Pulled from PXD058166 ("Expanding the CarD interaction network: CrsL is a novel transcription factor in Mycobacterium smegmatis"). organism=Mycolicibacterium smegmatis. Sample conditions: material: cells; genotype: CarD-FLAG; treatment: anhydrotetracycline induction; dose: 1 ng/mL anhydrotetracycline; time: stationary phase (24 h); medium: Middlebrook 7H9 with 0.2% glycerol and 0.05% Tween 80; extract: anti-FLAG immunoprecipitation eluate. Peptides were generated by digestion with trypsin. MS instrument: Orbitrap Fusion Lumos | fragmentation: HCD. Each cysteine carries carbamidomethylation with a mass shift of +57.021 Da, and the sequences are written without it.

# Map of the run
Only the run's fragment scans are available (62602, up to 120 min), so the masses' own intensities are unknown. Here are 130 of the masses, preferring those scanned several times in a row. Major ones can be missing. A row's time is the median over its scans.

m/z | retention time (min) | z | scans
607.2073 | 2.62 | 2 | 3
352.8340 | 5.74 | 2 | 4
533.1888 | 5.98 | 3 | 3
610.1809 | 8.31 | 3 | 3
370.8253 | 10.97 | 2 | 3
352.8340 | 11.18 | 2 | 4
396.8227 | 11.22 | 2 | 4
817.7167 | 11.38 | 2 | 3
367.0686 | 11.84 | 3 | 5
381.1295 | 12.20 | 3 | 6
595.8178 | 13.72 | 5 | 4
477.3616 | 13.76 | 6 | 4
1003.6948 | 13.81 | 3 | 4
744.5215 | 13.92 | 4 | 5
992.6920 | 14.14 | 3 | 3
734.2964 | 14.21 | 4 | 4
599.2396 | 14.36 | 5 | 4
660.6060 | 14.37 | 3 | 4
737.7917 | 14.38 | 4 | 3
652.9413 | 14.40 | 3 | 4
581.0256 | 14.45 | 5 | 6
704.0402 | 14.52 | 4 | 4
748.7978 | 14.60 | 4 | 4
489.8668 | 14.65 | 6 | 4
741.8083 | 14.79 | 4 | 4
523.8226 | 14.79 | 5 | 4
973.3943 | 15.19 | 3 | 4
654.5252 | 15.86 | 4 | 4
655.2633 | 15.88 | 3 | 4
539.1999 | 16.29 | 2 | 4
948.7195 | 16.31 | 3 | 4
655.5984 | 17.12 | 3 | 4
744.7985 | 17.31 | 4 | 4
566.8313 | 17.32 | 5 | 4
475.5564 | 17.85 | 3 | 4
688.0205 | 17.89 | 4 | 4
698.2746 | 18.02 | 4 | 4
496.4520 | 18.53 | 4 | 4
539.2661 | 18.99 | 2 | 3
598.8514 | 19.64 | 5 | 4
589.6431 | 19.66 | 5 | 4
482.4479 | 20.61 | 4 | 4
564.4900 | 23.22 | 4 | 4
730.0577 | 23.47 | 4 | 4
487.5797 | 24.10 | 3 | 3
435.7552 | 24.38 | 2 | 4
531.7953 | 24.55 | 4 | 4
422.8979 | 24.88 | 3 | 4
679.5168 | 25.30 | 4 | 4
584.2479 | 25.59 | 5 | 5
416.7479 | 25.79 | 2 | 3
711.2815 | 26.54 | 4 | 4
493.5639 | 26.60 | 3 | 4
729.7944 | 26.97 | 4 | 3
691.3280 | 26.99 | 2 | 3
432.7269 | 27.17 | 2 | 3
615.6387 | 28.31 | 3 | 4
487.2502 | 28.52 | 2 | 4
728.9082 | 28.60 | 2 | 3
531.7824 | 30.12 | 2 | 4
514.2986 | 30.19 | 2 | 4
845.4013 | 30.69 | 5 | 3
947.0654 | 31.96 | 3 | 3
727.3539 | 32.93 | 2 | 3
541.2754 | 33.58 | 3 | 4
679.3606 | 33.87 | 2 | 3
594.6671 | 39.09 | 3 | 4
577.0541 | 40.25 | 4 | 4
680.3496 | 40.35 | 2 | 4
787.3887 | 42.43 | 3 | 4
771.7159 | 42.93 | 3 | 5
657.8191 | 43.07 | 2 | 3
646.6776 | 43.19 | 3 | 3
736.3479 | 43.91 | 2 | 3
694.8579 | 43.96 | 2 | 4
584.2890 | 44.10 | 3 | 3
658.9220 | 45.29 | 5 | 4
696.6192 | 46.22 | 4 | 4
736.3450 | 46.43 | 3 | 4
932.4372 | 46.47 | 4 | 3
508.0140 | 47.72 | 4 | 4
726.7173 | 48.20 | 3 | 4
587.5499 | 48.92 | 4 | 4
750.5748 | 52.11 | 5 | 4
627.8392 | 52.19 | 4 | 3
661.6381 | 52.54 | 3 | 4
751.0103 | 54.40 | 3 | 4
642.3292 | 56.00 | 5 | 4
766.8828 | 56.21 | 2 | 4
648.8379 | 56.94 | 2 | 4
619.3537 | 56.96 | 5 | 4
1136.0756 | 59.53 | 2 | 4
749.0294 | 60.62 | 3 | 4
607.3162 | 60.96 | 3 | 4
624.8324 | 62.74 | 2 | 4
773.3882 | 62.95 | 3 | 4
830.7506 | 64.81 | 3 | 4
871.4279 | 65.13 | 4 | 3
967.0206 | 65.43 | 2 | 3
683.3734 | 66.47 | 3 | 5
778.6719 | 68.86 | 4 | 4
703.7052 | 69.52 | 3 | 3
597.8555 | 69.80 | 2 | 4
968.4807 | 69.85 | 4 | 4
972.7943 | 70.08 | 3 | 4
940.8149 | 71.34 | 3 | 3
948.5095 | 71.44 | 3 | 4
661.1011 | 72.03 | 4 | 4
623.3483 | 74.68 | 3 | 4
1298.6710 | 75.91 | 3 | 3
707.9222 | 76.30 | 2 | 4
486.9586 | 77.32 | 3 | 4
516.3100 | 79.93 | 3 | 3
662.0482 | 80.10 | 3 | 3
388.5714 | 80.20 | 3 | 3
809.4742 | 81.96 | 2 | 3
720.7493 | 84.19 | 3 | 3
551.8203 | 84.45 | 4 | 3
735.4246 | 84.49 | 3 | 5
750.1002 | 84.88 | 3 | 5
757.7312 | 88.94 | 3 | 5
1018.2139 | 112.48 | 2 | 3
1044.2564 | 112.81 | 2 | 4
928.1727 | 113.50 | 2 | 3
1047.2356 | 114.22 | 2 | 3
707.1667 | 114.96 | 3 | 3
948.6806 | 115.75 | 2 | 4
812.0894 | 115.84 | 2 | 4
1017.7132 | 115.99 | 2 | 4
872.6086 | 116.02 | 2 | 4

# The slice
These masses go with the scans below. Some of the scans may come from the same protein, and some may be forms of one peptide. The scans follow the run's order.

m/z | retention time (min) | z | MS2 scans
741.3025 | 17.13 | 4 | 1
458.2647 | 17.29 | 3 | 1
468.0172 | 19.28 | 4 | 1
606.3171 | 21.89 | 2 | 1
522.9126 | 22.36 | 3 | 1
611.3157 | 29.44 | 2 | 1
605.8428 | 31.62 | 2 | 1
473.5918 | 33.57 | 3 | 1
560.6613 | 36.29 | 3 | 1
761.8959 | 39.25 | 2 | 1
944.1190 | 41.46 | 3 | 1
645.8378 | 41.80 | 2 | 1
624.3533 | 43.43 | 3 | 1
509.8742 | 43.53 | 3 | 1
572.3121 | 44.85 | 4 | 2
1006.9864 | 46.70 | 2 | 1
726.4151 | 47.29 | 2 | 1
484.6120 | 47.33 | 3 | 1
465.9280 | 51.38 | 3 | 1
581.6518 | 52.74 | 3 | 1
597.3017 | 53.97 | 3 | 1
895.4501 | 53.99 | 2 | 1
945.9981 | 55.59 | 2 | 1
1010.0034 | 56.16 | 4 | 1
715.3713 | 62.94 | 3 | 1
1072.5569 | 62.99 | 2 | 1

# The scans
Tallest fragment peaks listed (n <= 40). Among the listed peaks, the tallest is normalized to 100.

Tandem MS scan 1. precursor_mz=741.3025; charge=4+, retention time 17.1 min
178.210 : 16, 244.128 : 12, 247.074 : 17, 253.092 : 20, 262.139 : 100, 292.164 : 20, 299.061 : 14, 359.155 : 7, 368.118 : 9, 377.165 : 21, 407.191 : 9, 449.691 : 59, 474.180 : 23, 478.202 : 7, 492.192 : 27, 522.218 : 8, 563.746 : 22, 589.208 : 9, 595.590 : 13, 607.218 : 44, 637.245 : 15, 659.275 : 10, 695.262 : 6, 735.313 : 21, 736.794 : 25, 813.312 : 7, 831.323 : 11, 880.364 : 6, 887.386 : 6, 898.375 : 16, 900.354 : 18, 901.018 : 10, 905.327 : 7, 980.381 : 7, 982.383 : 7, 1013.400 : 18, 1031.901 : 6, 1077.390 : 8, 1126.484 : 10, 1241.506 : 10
ID: not identified

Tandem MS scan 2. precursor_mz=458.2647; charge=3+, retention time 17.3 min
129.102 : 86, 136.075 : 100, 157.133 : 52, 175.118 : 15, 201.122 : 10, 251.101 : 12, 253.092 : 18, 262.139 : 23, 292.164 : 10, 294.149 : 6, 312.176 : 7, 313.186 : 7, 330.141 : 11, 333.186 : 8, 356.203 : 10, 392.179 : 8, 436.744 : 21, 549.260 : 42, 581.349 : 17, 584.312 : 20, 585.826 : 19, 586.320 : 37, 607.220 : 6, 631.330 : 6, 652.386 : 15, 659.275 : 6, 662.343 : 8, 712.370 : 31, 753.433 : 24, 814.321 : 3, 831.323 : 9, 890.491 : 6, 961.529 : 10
ID: ALQVAHTAGLVHR, probability 0.99
Peaks accounted for: 157.133 is a2 | 175.118 is y1 | 312.176 is y2 | 313.186 is b3 | 436.744 is y8-H2O++ | 581.349 is y5 | 585.826 is y11-H2O++ | 586.320 is y11-NH3++ | 652.386 is y6 | 753.433 is y7 | 890.491 is y8 | 961.529 is y9

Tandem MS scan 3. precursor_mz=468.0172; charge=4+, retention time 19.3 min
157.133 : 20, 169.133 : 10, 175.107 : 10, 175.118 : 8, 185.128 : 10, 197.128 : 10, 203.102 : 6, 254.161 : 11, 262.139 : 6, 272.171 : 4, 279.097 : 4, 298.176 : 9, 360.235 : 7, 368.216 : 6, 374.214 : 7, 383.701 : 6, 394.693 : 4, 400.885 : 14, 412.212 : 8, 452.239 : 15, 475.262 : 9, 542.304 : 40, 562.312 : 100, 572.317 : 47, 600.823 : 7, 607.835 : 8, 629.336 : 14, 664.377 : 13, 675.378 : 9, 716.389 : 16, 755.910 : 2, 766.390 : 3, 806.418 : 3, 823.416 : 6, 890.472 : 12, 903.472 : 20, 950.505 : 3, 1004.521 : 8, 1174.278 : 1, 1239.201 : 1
ID: LAPRPVERPPVDPAAQR, probability 0.90
Peaks accounted for: 157.133 is a2 | 169.133 is internal PV-CO | 175.118 is y1 | 185.128 is b2 | 197.128 is internal PV | 254.161 is internal PR | 374.214 is y3 | 542.304 is y5 | 562.312 is y15+++ | 664.377 is b12++ | 716.389 is y13++ | 950.505 is y9
Another precursor seems to contribute: TTPVTPMTVDGKR [z=3] - 203.102 is b2 | 360.235 is y3 | 475.262 is y4 | 675.378 is y6 | 806.418 is y7 | 903.472 is y8 | 1004.521 is y9

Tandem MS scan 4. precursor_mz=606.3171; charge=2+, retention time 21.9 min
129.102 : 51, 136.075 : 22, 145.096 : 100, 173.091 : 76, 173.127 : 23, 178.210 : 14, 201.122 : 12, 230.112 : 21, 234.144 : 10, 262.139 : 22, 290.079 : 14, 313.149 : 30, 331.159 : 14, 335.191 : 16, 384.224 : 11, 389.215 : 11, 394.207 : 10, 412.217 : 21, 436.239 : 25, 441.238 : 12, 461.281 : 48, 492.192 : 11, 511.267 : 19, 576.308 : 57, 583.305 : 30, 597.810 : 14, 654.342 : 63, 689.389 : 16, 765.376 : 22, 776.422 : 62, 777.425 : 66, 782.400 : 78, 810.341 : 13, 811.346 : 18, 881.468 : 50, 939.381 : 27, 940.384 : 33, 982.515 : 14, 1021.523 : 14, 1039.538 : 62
ID: TAGTVQAFTTSK, probability 0.99
Peaks accounted for: 129.102 is y1-H2O | 145.096 is a2 | 173.091 is b2 | 173.127 is internal TV-CO | 201.122 is internal TV | 230.112 is b3 | 234.144 is y2 | 313.149 is b4-H2O | 331.159 is b4 | 335.191 is y3 | 412.217 is b5-H2O | 436.239 is y4 | 441.238 is y8++ | 511.267 is y10-H2O++ | 583.305 is y5 | 654.342 is y6 | 765.376 is y7-NH3 | 782.400 is y7 | 881.468 is y8 | 982.515 is y9 | 1021.523 is y10-H2O | 1039.538 is y10
Another precursor seems to contribute: KGDTFTCEVSIDGTKR [z=3] - 461.281 is y4 | 576.308 is y5 | 689.389 is y6 | 776.422 is y7 | 810.341 is b7 | 939.381 is b8

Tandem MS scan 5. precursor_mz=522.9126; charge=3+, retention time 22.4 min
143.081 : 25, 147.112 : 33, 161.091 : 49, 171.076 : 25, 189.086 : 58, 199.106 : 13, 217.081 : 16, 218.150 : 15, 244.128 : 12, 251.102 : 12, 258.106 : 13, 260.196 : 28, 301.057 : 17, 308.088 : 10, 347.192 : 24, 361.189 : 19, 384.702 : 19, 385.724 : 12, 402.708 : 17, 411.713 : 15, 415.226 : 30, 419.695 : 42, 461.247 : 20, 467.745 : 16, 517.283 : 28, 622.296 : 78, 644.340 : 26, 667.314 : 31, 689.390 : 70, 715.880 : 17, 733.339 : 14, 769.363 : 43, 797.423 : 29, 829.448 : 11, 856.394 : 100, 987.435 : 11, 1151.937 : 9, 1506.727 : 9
ID: TDQDIHELMHEAK, probability 0.90
Peaks accounted for: 147.112 is y1 | 189.086 is a2 | 217.081 is b2 | 218.150 is y2 | 347.192 is y3 | 667.314 is y11-NH3++ | 733.339 is y12++

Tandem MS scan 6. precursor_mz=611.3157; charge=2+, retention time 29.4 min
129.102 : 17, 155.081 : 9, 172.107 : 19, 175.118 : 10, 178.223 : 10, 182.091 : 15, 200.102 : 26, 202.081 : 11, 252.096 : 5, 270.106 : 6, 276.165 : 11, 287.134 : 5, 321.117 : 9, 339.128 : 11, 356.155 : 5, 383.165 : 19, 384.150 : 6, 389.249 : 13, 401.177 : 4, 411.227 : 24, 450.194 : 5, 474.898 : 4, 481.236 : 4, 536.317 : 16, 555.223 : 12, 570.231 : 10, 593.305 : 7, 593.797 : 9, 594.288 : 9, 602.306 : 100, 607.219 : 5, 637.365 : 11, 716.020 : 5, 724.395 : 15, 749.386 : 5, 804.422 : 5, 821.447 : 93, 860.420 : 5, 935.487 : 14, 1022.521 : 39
ID: QASNPSTFLTR, probability 0.99
Peaks accounted for: 172.107 is a2 | 175.118 is y1 | 182.091 is b2-H2O | 200.102 is b2 | 202.081 is internal SN | 270.106 is b3-NH3 | 276.165 is y2 | 287.134 is b3 | 383.165 is b4-H2O | 384.150 is b4-NH3 | 389.249 is y3 | 401.177 is b4 | 411.227 is y7++ | 536.317 is y4 | 602.306 is parent-H2O++ | 637.365 is y5 | 724.395 is y6 | 804.422 is y7-NH3 | 821.447 is y7 | 935.487 is y8 | 1022.521 is y9

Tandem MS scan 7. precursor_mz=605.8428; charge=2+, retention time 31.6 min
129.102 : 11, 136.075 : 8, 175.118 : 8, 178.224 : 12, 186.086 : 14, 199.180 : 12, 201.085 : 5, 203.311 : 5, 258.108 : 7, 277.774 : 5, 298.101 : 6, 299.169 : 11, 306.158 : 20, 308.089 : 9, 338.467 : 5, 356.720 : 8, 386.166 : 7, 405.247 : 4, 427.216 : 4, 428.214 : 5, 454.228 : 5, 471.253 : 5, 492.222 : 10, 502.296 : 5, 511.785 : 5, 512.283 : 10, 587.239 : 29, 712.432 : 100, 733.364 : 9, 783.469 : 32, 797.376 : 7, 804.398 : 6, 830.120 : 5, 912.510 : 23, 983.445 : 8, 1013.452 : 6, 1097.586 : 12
ID: IGQEAPIEVVR, probability 0.99
Peaks accounted for: 175.118 is y1 | 186.086 is internal GQ | 201.085 is internal EA | 258.108 is internal QE | 299.169 is b3 | 356.720 is y6++ | 386.166 is internal GQEA | 428.214 is b4 | 502.296 is y4 | 511.785 is y9-H2O++ | 712.432 is y6 | 783.469 is y7 | 912.510 is y8 | 1097.586 is y10
Another precursor seems to contribute: REDGEPITDAQIADMR [z=3] - 306.158 is y2 | 492.222 is y4 | 587.239 is b5 | 733.364 is y6 | 797.376 is b7 | 804.398 is y7 | 1013.452 is b9

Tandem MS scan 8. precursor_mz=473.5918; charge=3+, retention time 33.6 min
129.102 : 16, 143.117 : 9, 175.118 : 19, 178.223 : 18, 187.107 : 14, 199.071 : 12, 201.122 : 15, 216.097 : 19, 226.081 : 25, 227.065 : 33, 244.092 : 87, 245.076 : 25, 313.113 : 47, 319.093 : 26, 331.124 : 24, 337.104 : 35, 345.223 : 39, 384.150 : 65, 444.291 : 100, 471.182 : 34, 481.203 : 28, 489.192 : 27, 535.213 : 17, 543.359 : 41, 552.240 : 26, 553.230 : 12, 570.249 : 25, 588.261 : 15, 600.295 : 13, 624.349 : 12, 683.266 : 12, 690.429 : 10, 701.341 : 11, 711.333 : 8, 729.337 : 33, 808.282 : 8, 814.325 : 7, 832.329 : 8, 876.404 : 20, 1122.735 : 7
ID: KVADADEFVVAVR, probability 0.99
Peaks accounted for: 175.118 is y1 | 345.223 is y3 | 444.291 is y4 | 543.359 is y5 | 600.295 is b6 | 690.429 is y6 | 701.341 is a7 | 711.333 is b7-H2O | 729.337 is b7 | 876.404 is b8

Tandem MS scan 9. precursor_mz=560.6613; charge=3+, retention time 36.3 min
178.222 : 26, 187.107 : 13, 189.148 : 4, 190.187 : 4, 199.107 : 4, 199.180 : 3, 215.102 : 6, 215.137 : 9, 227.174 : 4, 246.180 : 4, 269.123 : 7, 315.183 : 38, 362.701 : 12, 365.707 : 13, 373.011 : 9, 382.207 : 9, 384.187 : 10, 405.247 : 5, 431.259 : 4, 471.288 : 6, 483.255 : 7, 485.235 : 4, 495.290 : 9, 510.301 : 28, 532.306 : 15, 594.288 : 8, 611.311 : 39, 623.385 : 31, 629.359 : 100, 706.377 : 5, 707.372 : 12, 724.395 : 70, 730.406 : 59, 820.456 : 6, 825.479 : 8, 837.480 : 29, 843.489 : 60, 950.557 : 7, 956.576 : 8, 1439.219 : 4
ID: DVKPGNILITPTGQVK, probability 0.99
Peaks accounted for: 187.107 is a2 | 199.107 is internal TP | 199.180 is internal IL-CO | 215.102 is b2 | 215.137 is internal IT | 227.174 is internal IL | 246.180 is y2 | 269.123 is internal PGN | 315.183 is y6++ | 362.701 is b7++ | 365.707 is y7++ | 382.207 is internal PGNI | 384.187 is internal PTGQ | 431.259 is y4 | 483.255 is internal PTGQV | 495.290 is internal PGNIL | 532.306 is y5 | 594.288 is b6-NH3 | 611.311 is b6 | 629.359 is y6 | 707.372 is b7-NH3 | 724.395 is b7 | 730.406 is y7 | 820.456 is b8-NH3 | 825.479 is y8-H2O | 837.480 is b8 | 843.489 is y8 | 950.557 is b9 | 956.576 is y9

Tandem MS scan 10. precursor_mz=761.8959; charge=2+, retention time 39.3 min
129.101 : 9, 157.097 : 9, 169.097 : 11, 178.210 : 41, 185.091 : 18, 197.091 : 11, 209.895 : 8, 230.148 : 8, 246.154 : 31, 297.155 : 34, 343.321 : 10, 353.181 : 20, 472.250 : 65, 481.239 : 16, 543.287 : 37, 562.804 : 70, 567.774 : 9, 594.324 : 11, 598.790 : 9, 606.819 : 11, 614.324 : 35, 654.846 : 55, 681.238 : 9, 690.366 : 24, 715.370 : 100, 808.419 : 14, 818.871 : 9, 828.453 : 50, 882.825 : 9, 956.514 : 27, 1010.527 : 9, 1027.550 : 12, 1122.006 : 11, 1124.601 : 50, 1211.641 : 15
ID: [+42.0106]-TAPSPAQITAAPEAR, probability 0.99
Peaks accounted for: 157.097 is internal PS-CO | 169.097 is internal AP | 185.091 is internal PS | 197.091 is b2-H2O | 246.154 is y2 | 297.155 is internal PAQ | 353.181 is internal APSP | 472.250 is y4 | 481.239 is internal PSPAQ | 543.287 is y5 | 562.804 is y11++ | 594.324 is internal PSPAQI | 614.324 is y6 | 654.846 is y13++ | 690.366 is y14++ | 715.370 is y7 | 808.419 is b8 | 828.453 is y8 | 956.514 is y9 | 1010.527 is y10-NH3 | 1027.550 is y10 | 1124.601 is y11 | 1211.641 is y12

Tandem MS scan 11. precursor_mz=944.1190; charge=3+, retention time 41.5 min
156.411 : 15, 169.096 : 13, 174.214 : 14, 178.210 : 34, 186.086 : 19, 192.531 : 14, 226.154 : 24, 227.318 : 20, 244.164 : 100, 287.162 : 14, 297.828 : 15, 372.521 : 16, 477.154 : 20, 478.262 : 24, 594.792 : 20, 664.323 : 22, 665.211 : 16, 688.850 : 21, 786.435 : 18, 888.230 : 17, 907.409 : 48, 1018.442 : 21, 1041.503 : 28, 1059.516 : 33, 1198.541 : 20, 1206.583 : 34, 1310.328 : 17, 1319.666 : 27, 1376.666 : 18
ID: TFGRPAGVEGSFLGAGQYQDQGEYAPK, probability 0.90
Peaks accounted for: 169.096 is internal PA | 186.086 is internal GQ | 226.154 is y2-H2O | 244.164 is y2 | 478.262 is y4 | 594.792 is b12-H2O++ | 664.323 is y6 | 688.850 is b14++ | 907.409 is y8 | 1018.442 is y9-NH3 | 1041.503 is b11-H2O | 1059.516 is b11 | 1198.541 is y10 | 1206.583 is b12 | 1319.666 is b13

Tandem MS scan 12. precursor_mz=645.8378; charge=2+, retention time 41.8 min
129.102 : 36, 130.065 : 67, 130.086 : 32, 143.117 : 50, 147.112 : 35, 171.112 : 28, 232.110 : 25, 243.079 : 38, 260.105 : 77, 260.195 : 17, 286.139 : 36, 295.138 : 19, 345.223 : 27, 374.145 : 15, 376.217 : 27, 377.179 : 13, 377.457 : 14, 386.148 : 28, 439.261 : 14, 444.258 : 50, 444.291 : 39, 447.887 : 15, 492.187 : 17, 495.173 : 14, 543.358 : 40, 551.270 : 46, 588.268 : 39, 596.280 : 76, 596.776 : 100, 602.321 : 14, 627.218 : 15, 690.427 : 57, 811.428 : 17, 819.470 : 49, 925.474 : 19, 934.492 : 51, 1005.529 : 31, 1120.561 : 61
Against scan 8, this peptide measures about 128.09 Da lighter. Shared peaks include scan 8's y3, y4, y5 and y6.
ID: VADADEFVVAVR, probability 0.99
Peaks accounted for: 143.117 is a2 | 171.112 is b2 | 286.139 is b3 | 345.223 is y3 | 444.291 is y4 | 543.358 is y5 | 690.427 is y6 | 819.470 is y7 | 934.492 is y8 | 1005.529 is y9 | 1120.561 is y10

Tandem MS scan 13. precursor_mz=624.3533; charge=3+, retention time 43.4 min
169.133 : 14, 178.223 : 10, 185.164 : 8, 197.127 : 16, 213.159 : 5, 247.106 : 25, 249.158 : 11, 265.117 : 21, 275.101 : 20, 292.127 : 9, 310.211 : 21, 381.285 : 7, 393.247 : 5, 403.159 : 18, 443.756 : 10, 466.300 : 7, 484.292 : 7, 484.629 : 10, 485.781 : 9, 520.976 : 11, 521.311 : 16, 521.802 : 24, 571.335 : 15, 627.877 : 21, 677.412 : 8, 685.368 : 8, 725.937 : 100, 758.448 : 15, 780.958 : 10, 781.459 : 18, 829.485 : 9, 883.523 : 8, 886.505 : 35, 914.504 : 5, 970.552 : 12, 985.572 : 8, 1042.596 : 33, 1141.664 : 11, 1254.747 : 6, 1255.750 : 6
ID: EYQPVLVGVGAGADVLRK, probability 0.99
Peaks accounted for: 169.133 is internal PV-CO | 185.164 is internal VL-CO | 197.127 is internal PV | 213.159 is internal VL | 265.117 is a2 | 275.101 is b2-H2O | 292.127 is internal YQ | 310.211 is internal PVL | 403.159 is b3-H2O | 443.756 is y9++ | 466.300 is internal PVLVG | 484.292 is y15+++ | 484.629 is y15+++ M+1 | 521.802 is y11++ | 571.335 is y12++ | 627.877 is y13++ | 677.412 is y14++ | 725.937 is y15++ | 758.448 is y7 | 780.958 is y16-H2O++ | 781.459 is y16-NH3++ | 829.485 is y8 | 886.505 is y9 | 985.572 is y10 | 1042.596 is y11 | 1141.664 is y12 | 1254.747 is y13 | 1255.750 is y13 M+1

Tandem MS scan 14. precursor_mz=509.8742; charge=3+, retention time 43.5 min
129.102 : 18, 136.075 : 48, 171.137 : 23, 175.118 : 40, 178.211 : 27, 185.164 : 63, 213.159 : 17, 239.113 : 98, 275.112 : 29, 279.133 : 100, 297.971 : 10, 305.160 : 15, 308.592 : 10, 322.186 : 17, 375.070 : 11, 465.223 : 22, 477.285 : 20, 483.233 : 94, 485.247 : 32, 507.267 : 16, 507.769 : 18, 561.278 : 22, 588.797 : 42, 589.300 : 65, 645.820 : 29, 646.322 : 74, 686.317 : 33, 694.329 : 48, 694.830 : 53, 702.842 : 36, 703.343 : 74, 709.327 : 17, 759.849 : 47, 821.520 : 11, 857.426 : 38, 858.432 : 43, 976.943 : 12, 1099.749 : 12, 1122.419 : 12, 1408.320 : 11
ID: unknown

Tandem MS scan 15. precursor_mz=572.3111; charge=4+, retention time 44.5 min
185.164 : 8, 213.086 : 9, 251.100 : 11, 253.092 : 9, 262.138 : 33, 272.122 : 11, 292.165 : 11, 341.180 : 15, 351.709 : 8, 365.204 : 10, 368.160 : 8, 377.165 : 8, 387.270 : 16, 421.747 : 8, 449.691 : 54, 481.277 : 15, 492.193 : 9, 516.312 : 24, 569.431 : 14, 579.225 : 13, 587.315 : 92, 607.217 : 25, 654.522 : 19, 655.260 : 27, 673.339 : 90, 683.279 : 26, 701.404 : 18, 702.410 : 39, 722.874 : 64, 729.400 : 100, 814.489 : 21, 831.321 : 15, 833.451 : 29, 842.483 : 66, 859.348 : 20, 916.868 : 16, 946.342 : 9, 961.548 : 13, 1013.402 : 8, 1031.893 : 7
ID: AGYRPALIVGDPDKMSVEVLR, probability 0.90
Peaks accounted for: 213.086 is internal DP | 272.122 is internal VGD | 341.180 is internal PDK | 351.709 is y6++ | 365.204 is b7++ | 387.270 is y3 | 421.747 is b8++ | 481.277 is y8++ | 516.312 is y4 | 587.315 is y10++ | 673.339 is y12++ | 701.404 is a7 | 702.410 is y6 | 722.874 is y13++ | 729.400 is b7 | 814.489 is a8 | 833.451 is y7 | 842.483 is b8 | 961.548 is y8

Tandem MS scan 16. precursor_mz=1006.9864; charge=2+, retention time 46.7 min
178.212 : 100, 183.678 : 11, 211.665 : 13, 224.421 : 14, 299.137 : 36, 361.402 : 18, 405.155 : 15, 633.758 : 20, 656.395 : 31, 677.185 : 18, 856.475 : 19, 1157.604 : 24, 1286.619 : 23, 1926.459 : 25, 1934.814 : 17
ID: YYADTIEVSDAEPVDVVK, probability 0.60
Peaks accounted for: 299.137 is a2 | 656.395 is y6 | 856.475 is y8 | 1157.604 is y11

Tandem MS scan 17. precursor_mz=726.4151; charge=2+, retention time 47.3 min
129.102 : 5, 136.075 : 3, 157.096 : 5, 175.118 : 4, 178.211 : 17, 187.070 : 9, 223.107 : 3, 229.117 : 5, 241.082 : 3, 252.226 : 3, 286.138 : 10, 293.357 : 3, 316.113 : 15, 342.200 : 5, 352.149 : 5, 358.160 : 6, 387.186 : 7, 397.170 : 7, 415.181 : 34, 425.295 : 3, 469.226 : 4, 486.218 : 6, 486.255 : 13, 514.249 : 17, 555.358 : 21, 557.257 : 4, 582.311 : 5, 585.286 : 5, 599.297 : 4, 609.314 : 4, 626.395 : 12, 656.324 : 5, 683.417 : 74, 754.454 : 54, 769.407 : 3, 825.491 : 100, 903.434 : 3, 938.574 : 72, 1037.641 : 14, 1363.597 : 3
ID: VGEEVIAAGAPLGLR, probability 0.99
Peaks accounted for: 129.102 is a2 | 157.096 is b2 | 175.118 is y1 | 187.070 is internal GE | 229.117 is internal EV | 286.138 is b3 | 316.113 is internal GEE | 342.200 is internal EVI | 358.160 is internal EEV | 387.186 is a4 | 397.170 is b4-H2O | 415.181 is b4 | 486.255 is a5 | 514.249 is b5 | 555.358 is y5 | 626.395 is y6 | 683.417 is y7 | 754.454 is y8 | 769.407 is b8 | 825.491 is y9 | 938.574 is y10 | 1037.641 is y11

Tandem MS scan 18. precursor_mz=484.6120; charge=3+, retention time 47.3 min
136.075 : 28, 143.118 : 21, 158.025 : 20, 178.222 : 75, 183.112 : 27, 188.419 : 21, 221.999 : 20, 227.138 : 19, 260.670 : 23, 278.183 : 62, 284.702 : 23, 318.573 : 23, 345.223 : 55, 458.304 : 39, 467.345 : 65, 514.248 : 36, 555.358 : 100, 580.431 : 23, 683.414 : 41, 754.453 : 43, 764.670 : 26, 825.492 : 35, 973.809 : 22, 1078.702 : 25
Same neutral mass as scan 17, at another charge and at about the same time. The peaks in common include scan 17's b5, y5, y7, y8 and y9.
ID: VGEEVIAAGAPLGLR, probability 0.99
Peaks accounted for: 278.183 is y5++ | 345.223 is y3 | 458.304 is y4 | 514.248 is b5 | 555.358 is y5 | 683.414 is y7 | 754.453 is y8 | 825.492 is y9

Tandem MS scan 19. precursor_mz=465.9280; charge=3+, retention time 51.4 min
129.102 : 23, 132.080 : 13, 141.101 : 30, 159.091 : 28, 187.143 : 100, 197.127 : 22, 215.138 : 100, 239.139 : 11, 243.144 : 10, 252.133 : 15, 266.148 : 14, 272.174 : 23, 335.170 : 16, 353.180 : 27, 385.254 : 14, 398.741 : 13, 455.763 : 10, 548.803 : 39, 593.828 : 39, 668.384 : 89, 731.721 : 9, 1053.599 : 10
ID: LWWNKPWPLR, probability 0.99
Peaks accounted for: 159.091 is imm W | 272.174 is a2 | 385.254 is y3 | 398.741 is y6++ | 455.763 is y7++ | 548.803 is y8++ | 668.384 is y5

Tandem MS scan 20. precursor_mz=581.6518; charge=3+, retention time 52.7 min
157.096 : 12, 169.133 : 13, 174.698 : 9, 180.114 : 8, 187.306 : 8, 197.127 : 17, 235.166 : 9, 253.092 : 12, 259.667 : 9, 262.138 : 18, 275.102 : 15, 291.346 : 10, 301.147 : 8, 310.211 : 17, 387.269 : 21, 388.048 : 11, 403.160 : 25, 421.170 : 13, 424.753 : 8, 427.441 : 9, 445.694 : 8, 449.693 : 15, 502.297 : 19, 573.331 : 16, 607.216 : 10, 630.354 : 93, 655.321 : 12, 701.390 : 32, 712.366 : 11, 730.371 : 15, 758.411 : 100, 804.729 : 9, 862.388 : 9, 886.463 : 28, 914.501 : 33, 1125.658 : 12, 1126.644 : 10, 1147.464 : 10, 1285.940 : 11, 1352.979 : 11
Compared with scan 13, the neutral mass is about 128.10 Da lighter. Moved by the same mass: that scan's y7 to 630.354 (y6 here), y8 to 701.390 (y7 here), y9 to 758.411 (y8 here), y11 to 914.501 (y10 here), y13 to 1126.644 (y12 here).
ID: EYQPVLVGVGAGADVLR, probability 0.99
Peaks accounted for: 157.096 is internal VG | 169.133 is internal PV-CO | 197.127 is internal PV | 275.102 is b2-H2O | 310.211 is internal PVL | 387.269 is y3 | 403.160 is b3-H2O | 421.170 is b3 | 502.297 is y4 | 573.331 is y5 | 630.354 is y6 | 701.390 is y7 | 712.366 is b6-H2O | 730.371 is b6 | 758.411 is y8 | 886.463 is b8 | 914.501 is y10 | 1126.644 is y12

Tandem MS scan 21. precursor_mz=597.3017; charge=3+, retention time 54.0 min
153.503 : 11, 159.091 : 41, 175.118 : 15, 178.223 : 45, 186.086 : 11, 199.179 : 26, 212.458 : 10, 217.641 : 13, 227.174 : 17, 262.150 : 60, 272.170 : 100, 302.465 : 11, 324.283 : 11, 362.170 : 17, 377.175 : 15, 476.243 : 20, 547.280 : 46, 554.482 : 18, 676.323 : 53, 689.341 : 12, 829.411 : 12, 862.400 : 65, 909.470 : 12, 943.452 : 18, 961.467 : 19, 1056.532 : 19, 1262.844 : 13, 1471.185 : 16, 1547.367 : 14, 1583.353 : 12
ID: LIATGGMGQVWEAVDSR, probability 0.99
Peaks accounted for: 159.091 is imm W | 175.118 is y1 | 186.086 is internal GQ | 199.179 is a2 | 227.174 is b2 | 262.150 is y2 | 377.175 is y3 | 476.243 is y4 | 547.280 is y5 | 676.323 is y6 | 829.411 is b9 | 862.400 is y7 | 943.452 is y8-H2O | 961.467 is y8

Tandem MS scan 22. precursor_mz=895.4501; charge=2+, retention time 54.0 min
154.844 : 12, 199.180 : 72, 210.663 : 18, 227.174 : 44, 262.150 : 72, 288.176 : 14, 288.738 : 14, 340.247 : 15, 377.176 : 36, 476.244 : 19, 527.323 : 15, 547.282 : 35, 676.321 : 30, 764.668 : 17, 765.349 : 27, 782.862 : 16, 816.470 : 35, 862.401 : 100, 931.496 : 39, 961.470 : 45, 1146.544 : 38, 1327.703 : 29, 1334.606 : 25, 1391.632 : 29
The same neutral mass as scan 21, in a different charge state and at about the same time. Recurring here: scan 21's b2, y2, y3, y4, y5, y6, y7 and y8.
ID: LIATGGMGQVWEAVDSR, probability 0.99
Peaks accounted for: 199.180 is a2 | 227.174 is b2 | 262.150 is y2 | 377.176 is y3 | 476.244 is y4 | 547.282 is y5 | 676.321 is y6 | 862.401 is y7 | 961.470 is y8 | 1146.544 is y10 | 1334.606 is y12 | 1391.632 is y13

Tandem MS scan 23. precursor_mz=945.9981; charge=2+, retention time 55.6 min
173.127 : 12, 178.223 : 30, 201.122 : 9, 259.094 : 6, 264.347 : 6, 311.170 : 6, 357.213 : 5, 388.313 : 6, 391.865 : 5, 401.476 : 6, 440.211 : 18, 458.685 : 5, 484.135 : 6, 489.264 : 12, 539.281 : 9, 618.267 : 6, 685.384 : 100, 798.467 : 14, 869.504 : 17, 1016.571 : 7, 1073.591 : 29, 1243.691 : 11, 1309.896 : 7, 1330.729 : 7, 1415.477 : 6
ID: SLSDSASGLGFAIPVNEVK, probability 0.99
Peaks accounted for: 173.127 is a2 | 201.122 is b2 | 311.170 is internal PVN | 357.213 is y3-H2O | 440.211 is internal PVNE | 489.264 is y4 | 539.281 is internal PVNEV | 685.384 is y6 | 798.467 is y7 | 869.504 is y8 | 1016.571 is y9 | 1073.591 is y10 | 1243.691 is y12 | 1330.729 is y13

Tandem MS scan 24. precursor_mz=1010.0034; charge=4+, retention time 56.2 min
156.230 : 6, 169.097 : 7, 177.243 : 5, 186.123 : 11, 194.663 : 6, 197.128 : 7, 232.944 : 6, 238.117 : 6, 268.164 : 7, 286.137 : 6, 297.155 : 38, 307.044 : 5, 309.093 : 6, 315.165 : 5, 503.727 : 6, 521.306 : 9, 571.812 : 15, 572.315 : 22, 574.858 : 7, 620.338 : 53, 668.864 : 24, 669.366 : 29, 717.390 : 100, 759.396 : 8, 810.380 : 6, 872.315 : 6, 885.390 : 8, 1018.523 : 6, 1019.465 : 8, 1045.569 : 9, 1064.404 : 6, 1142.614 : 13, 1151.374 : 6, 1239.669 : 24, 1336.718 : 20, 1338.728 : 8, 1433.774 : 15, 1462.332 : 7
ID: LGDEDVTDDPWRDPSAPVALGTPAQPPPPPVYVNAPTGK, probability 0.60
Peaks accounted for: 169.097 is internal AP | 186.123 is y2-H2O | 197.128 is internal PV | 268.164 is internal APV | 286.137 is b3 | 297.155 is internal PAQ | 571.812 is y11++ | 620.338 is y12++ | 668.864 is y13++ | 669.366 is y13++ M+1 | 717.390 is y14++ | 1045.569 is y10 | 1142.614 is y11 | 1239.669 is y12 | 1336.718 is y13 | 1433.774 is y14

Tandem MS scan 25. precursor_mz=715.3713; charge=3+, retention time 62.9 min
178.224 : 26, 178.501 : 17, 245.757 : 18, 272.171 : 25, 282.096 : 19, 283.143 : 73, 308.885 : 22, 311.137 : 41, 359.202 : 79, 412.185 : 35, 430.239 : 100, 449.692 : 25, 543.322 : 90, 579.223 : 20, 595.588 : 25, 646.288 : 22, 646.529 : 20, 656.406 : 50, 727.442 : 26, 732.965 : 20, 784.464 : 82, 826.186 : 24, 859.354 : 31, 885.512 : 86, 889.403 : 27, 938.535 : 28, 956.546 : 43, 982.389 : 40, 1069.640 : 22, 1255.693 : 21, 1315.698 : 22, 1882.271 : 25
ID: FYTYASGVGELATGALLASPR, probability 0.99
Peaks accounted for: 272.171 is y2 | 283.143 is a2 | 311.137 is b2 | 359.202 is y3 | 412.185 is b3 | 430.239 is y4 | 543.322 is y5 | 646.288 is b5 | 656.406 is y6 | 727.442 is y7 | 784.464 is y8 | 885.512 is y9 | 889.403 is b8 | 938.535 is y10-H2O | 956.546 is y10 | 1069.640 is y11 | 1255.693 is y13

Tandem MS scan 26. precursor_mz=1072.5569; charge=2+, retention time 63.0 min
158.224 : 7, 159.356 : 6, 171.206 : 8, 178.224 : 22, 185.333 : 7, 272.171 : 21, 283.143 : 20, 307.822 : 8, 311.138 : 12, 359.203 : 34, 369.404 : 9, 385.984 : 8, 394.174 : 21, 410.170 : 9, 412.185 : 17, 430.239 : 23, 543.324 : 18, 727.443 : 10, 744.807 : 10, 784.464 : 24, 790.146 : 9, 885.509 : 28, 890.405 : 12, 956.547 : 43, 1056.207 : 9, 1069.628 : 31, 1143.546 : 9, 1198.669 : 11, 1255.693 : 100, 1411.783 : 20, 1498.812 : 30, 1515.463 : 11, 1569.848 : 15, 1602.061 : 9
Same neutral mass as scan 25, in a different charge state and at about the same time. Recurring here: that scan's y4, y5, y7, y8, y9, y10, y11 and y13.
ID: FYTYASGVGELATGALLASPR, probability 0.99
Peaks accounted for: 272.171 is y2 | 283.143 is a2 | 311.138 is b2 | 359.203 is y3 | 394.174 is b3-H2O | 412.185 is b3 | 430.239 is y4 | 543.324 is y5 | 727.443 is y7 | 784.464 is y8 | 885.509 is y9 | 956.547 is y10 | 1069.628 is y11 | 1198.669 is y12 | 1255.693 is y13 | 1411.783 is y15 | 1498.812 is y16 | 1569.848 is y17

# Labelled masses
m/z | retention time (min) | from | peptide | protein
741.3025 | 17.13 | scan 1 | unlabelled | -
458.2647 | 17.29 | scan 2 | ALQVAHTAGLVHR | pknA
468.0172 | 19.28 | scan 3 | LAPRPVERPPVDPAAQR | Trypsin (A0R2D2)
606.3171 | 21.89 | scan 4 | TAGTVQAFTTSK | Trypsin (A0R2D2)
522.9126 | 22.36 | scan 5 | TDQDIHELMHEAK | Thiamin pyrophosphokinase, catalytic domain protein (A0QYQ8)
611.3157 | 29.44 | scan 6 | QASNPSTFLTR | Thiamin pyrophosphokinase, catalytic domain protein (A0QYQ8)
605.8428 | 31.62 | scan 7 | IGQEAPIEVVR | Trypsin (A0R2D2)
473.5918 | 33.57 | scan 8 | KVADADEFVVAVR | Trypsin (A0R2D2)
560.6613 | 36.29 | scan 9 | DVKPGNILITPTGQVK | pknA
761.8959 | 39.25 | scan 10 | [+42.0106]-TAPSPAQITAAPEAR | Membrane protein (A0QTS2)
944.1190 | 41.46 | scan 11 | TFGRPAGVEGSFLGAGQYQDQGEYAPK | Trypsin (A0R2D2)
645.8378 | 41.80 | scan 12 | VADADEFVVAVR | Trypsin (A0R2D2)
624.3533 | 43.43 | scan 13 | EYQPVLVGVGAGADVLRK | Thiamin pyrophosphokinase, catalytic domain protein (A0QYQ8)
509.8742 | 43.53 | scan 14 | unlabelled | -
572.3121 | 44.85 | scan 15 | AGYRPALIVGDPDKMSVEVLR | Thiamin pyrophosphokinase, catalytic domain protein (A0QYQ8)
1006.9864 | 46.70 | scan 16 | YYADTIEVSDAEPVDVVK (uncertain) | ino1, if the peptide is right
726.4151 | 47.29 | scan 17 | VGEEVIAAGAPLGLR | Trypsin (A0R2D2)
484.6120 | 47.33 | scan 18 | VGEEVIAAGAPLGLR | Trypsin (A0R2D2)
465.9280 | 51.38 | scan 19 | LWWNKPWPLR | Membrane protein (A0QTS2)
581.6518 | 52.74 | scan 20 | EYQPVLVGVGAGADVLR | Thiamin pyrophosphokinase, catalytic domain protein (A0QYQ8)
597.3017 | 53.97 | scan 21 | LIATGGMGQVWEAVDSR | pknA
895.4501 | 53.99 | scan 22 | LIATGGMGQVWEAVDSR | pknA
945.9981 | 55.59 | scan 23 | SLSDSASGLGFAIPVNEVK | Trypsin (A0R2D2)
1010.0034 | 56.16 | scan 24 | LGDEDVTDDPWRDPSAPVALGTPAQPPPPPVYVNAPTGK (uncertain) | Trypsin (A0R2D2), if the peptide is right
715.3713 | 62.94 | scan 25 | FYTYASGVGELATGALLASPR | Membrane protein (A0QTS2)
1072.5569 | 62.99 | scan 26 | FYTYASGVGELATGALLASPR | Membrane protein (A0QTS2)

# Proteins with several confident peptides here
- Scans 2, 9, 21 and 22: 3 peptides of non-specific serine/threonine protein kinase (pknA, I7F4E4). These scans cover residues 18-34 and 128-156 of its 419 residues.
- Scans 3, 4, 7, 8, 11, 12, 17, 18 and 23: 8 peptides of Trypsin (MSMEG_5070, A0R2D2). These scans cover residues 13-56, 169-180, 298-312, 374-392, 453-465 and 469-479 of its 498 residues. Scan 24 may belong here too.
- Scans 5, 6, 13, 15 and 20: 5 peptides of Thiamin pyrophosphokinase, catalytic domain protein (MSMEG_3748, A0QYQ8). These scans cover residues 128-140, 205-243 and 314-324 of its 398 residues.
- Scans 10, 19, 25 and 26: 3 peptides of Membrane protein (MSMEG_1944, A0QTS2). These scans cover residues 2-16, 50-70 and 96-105 of its 129 residues.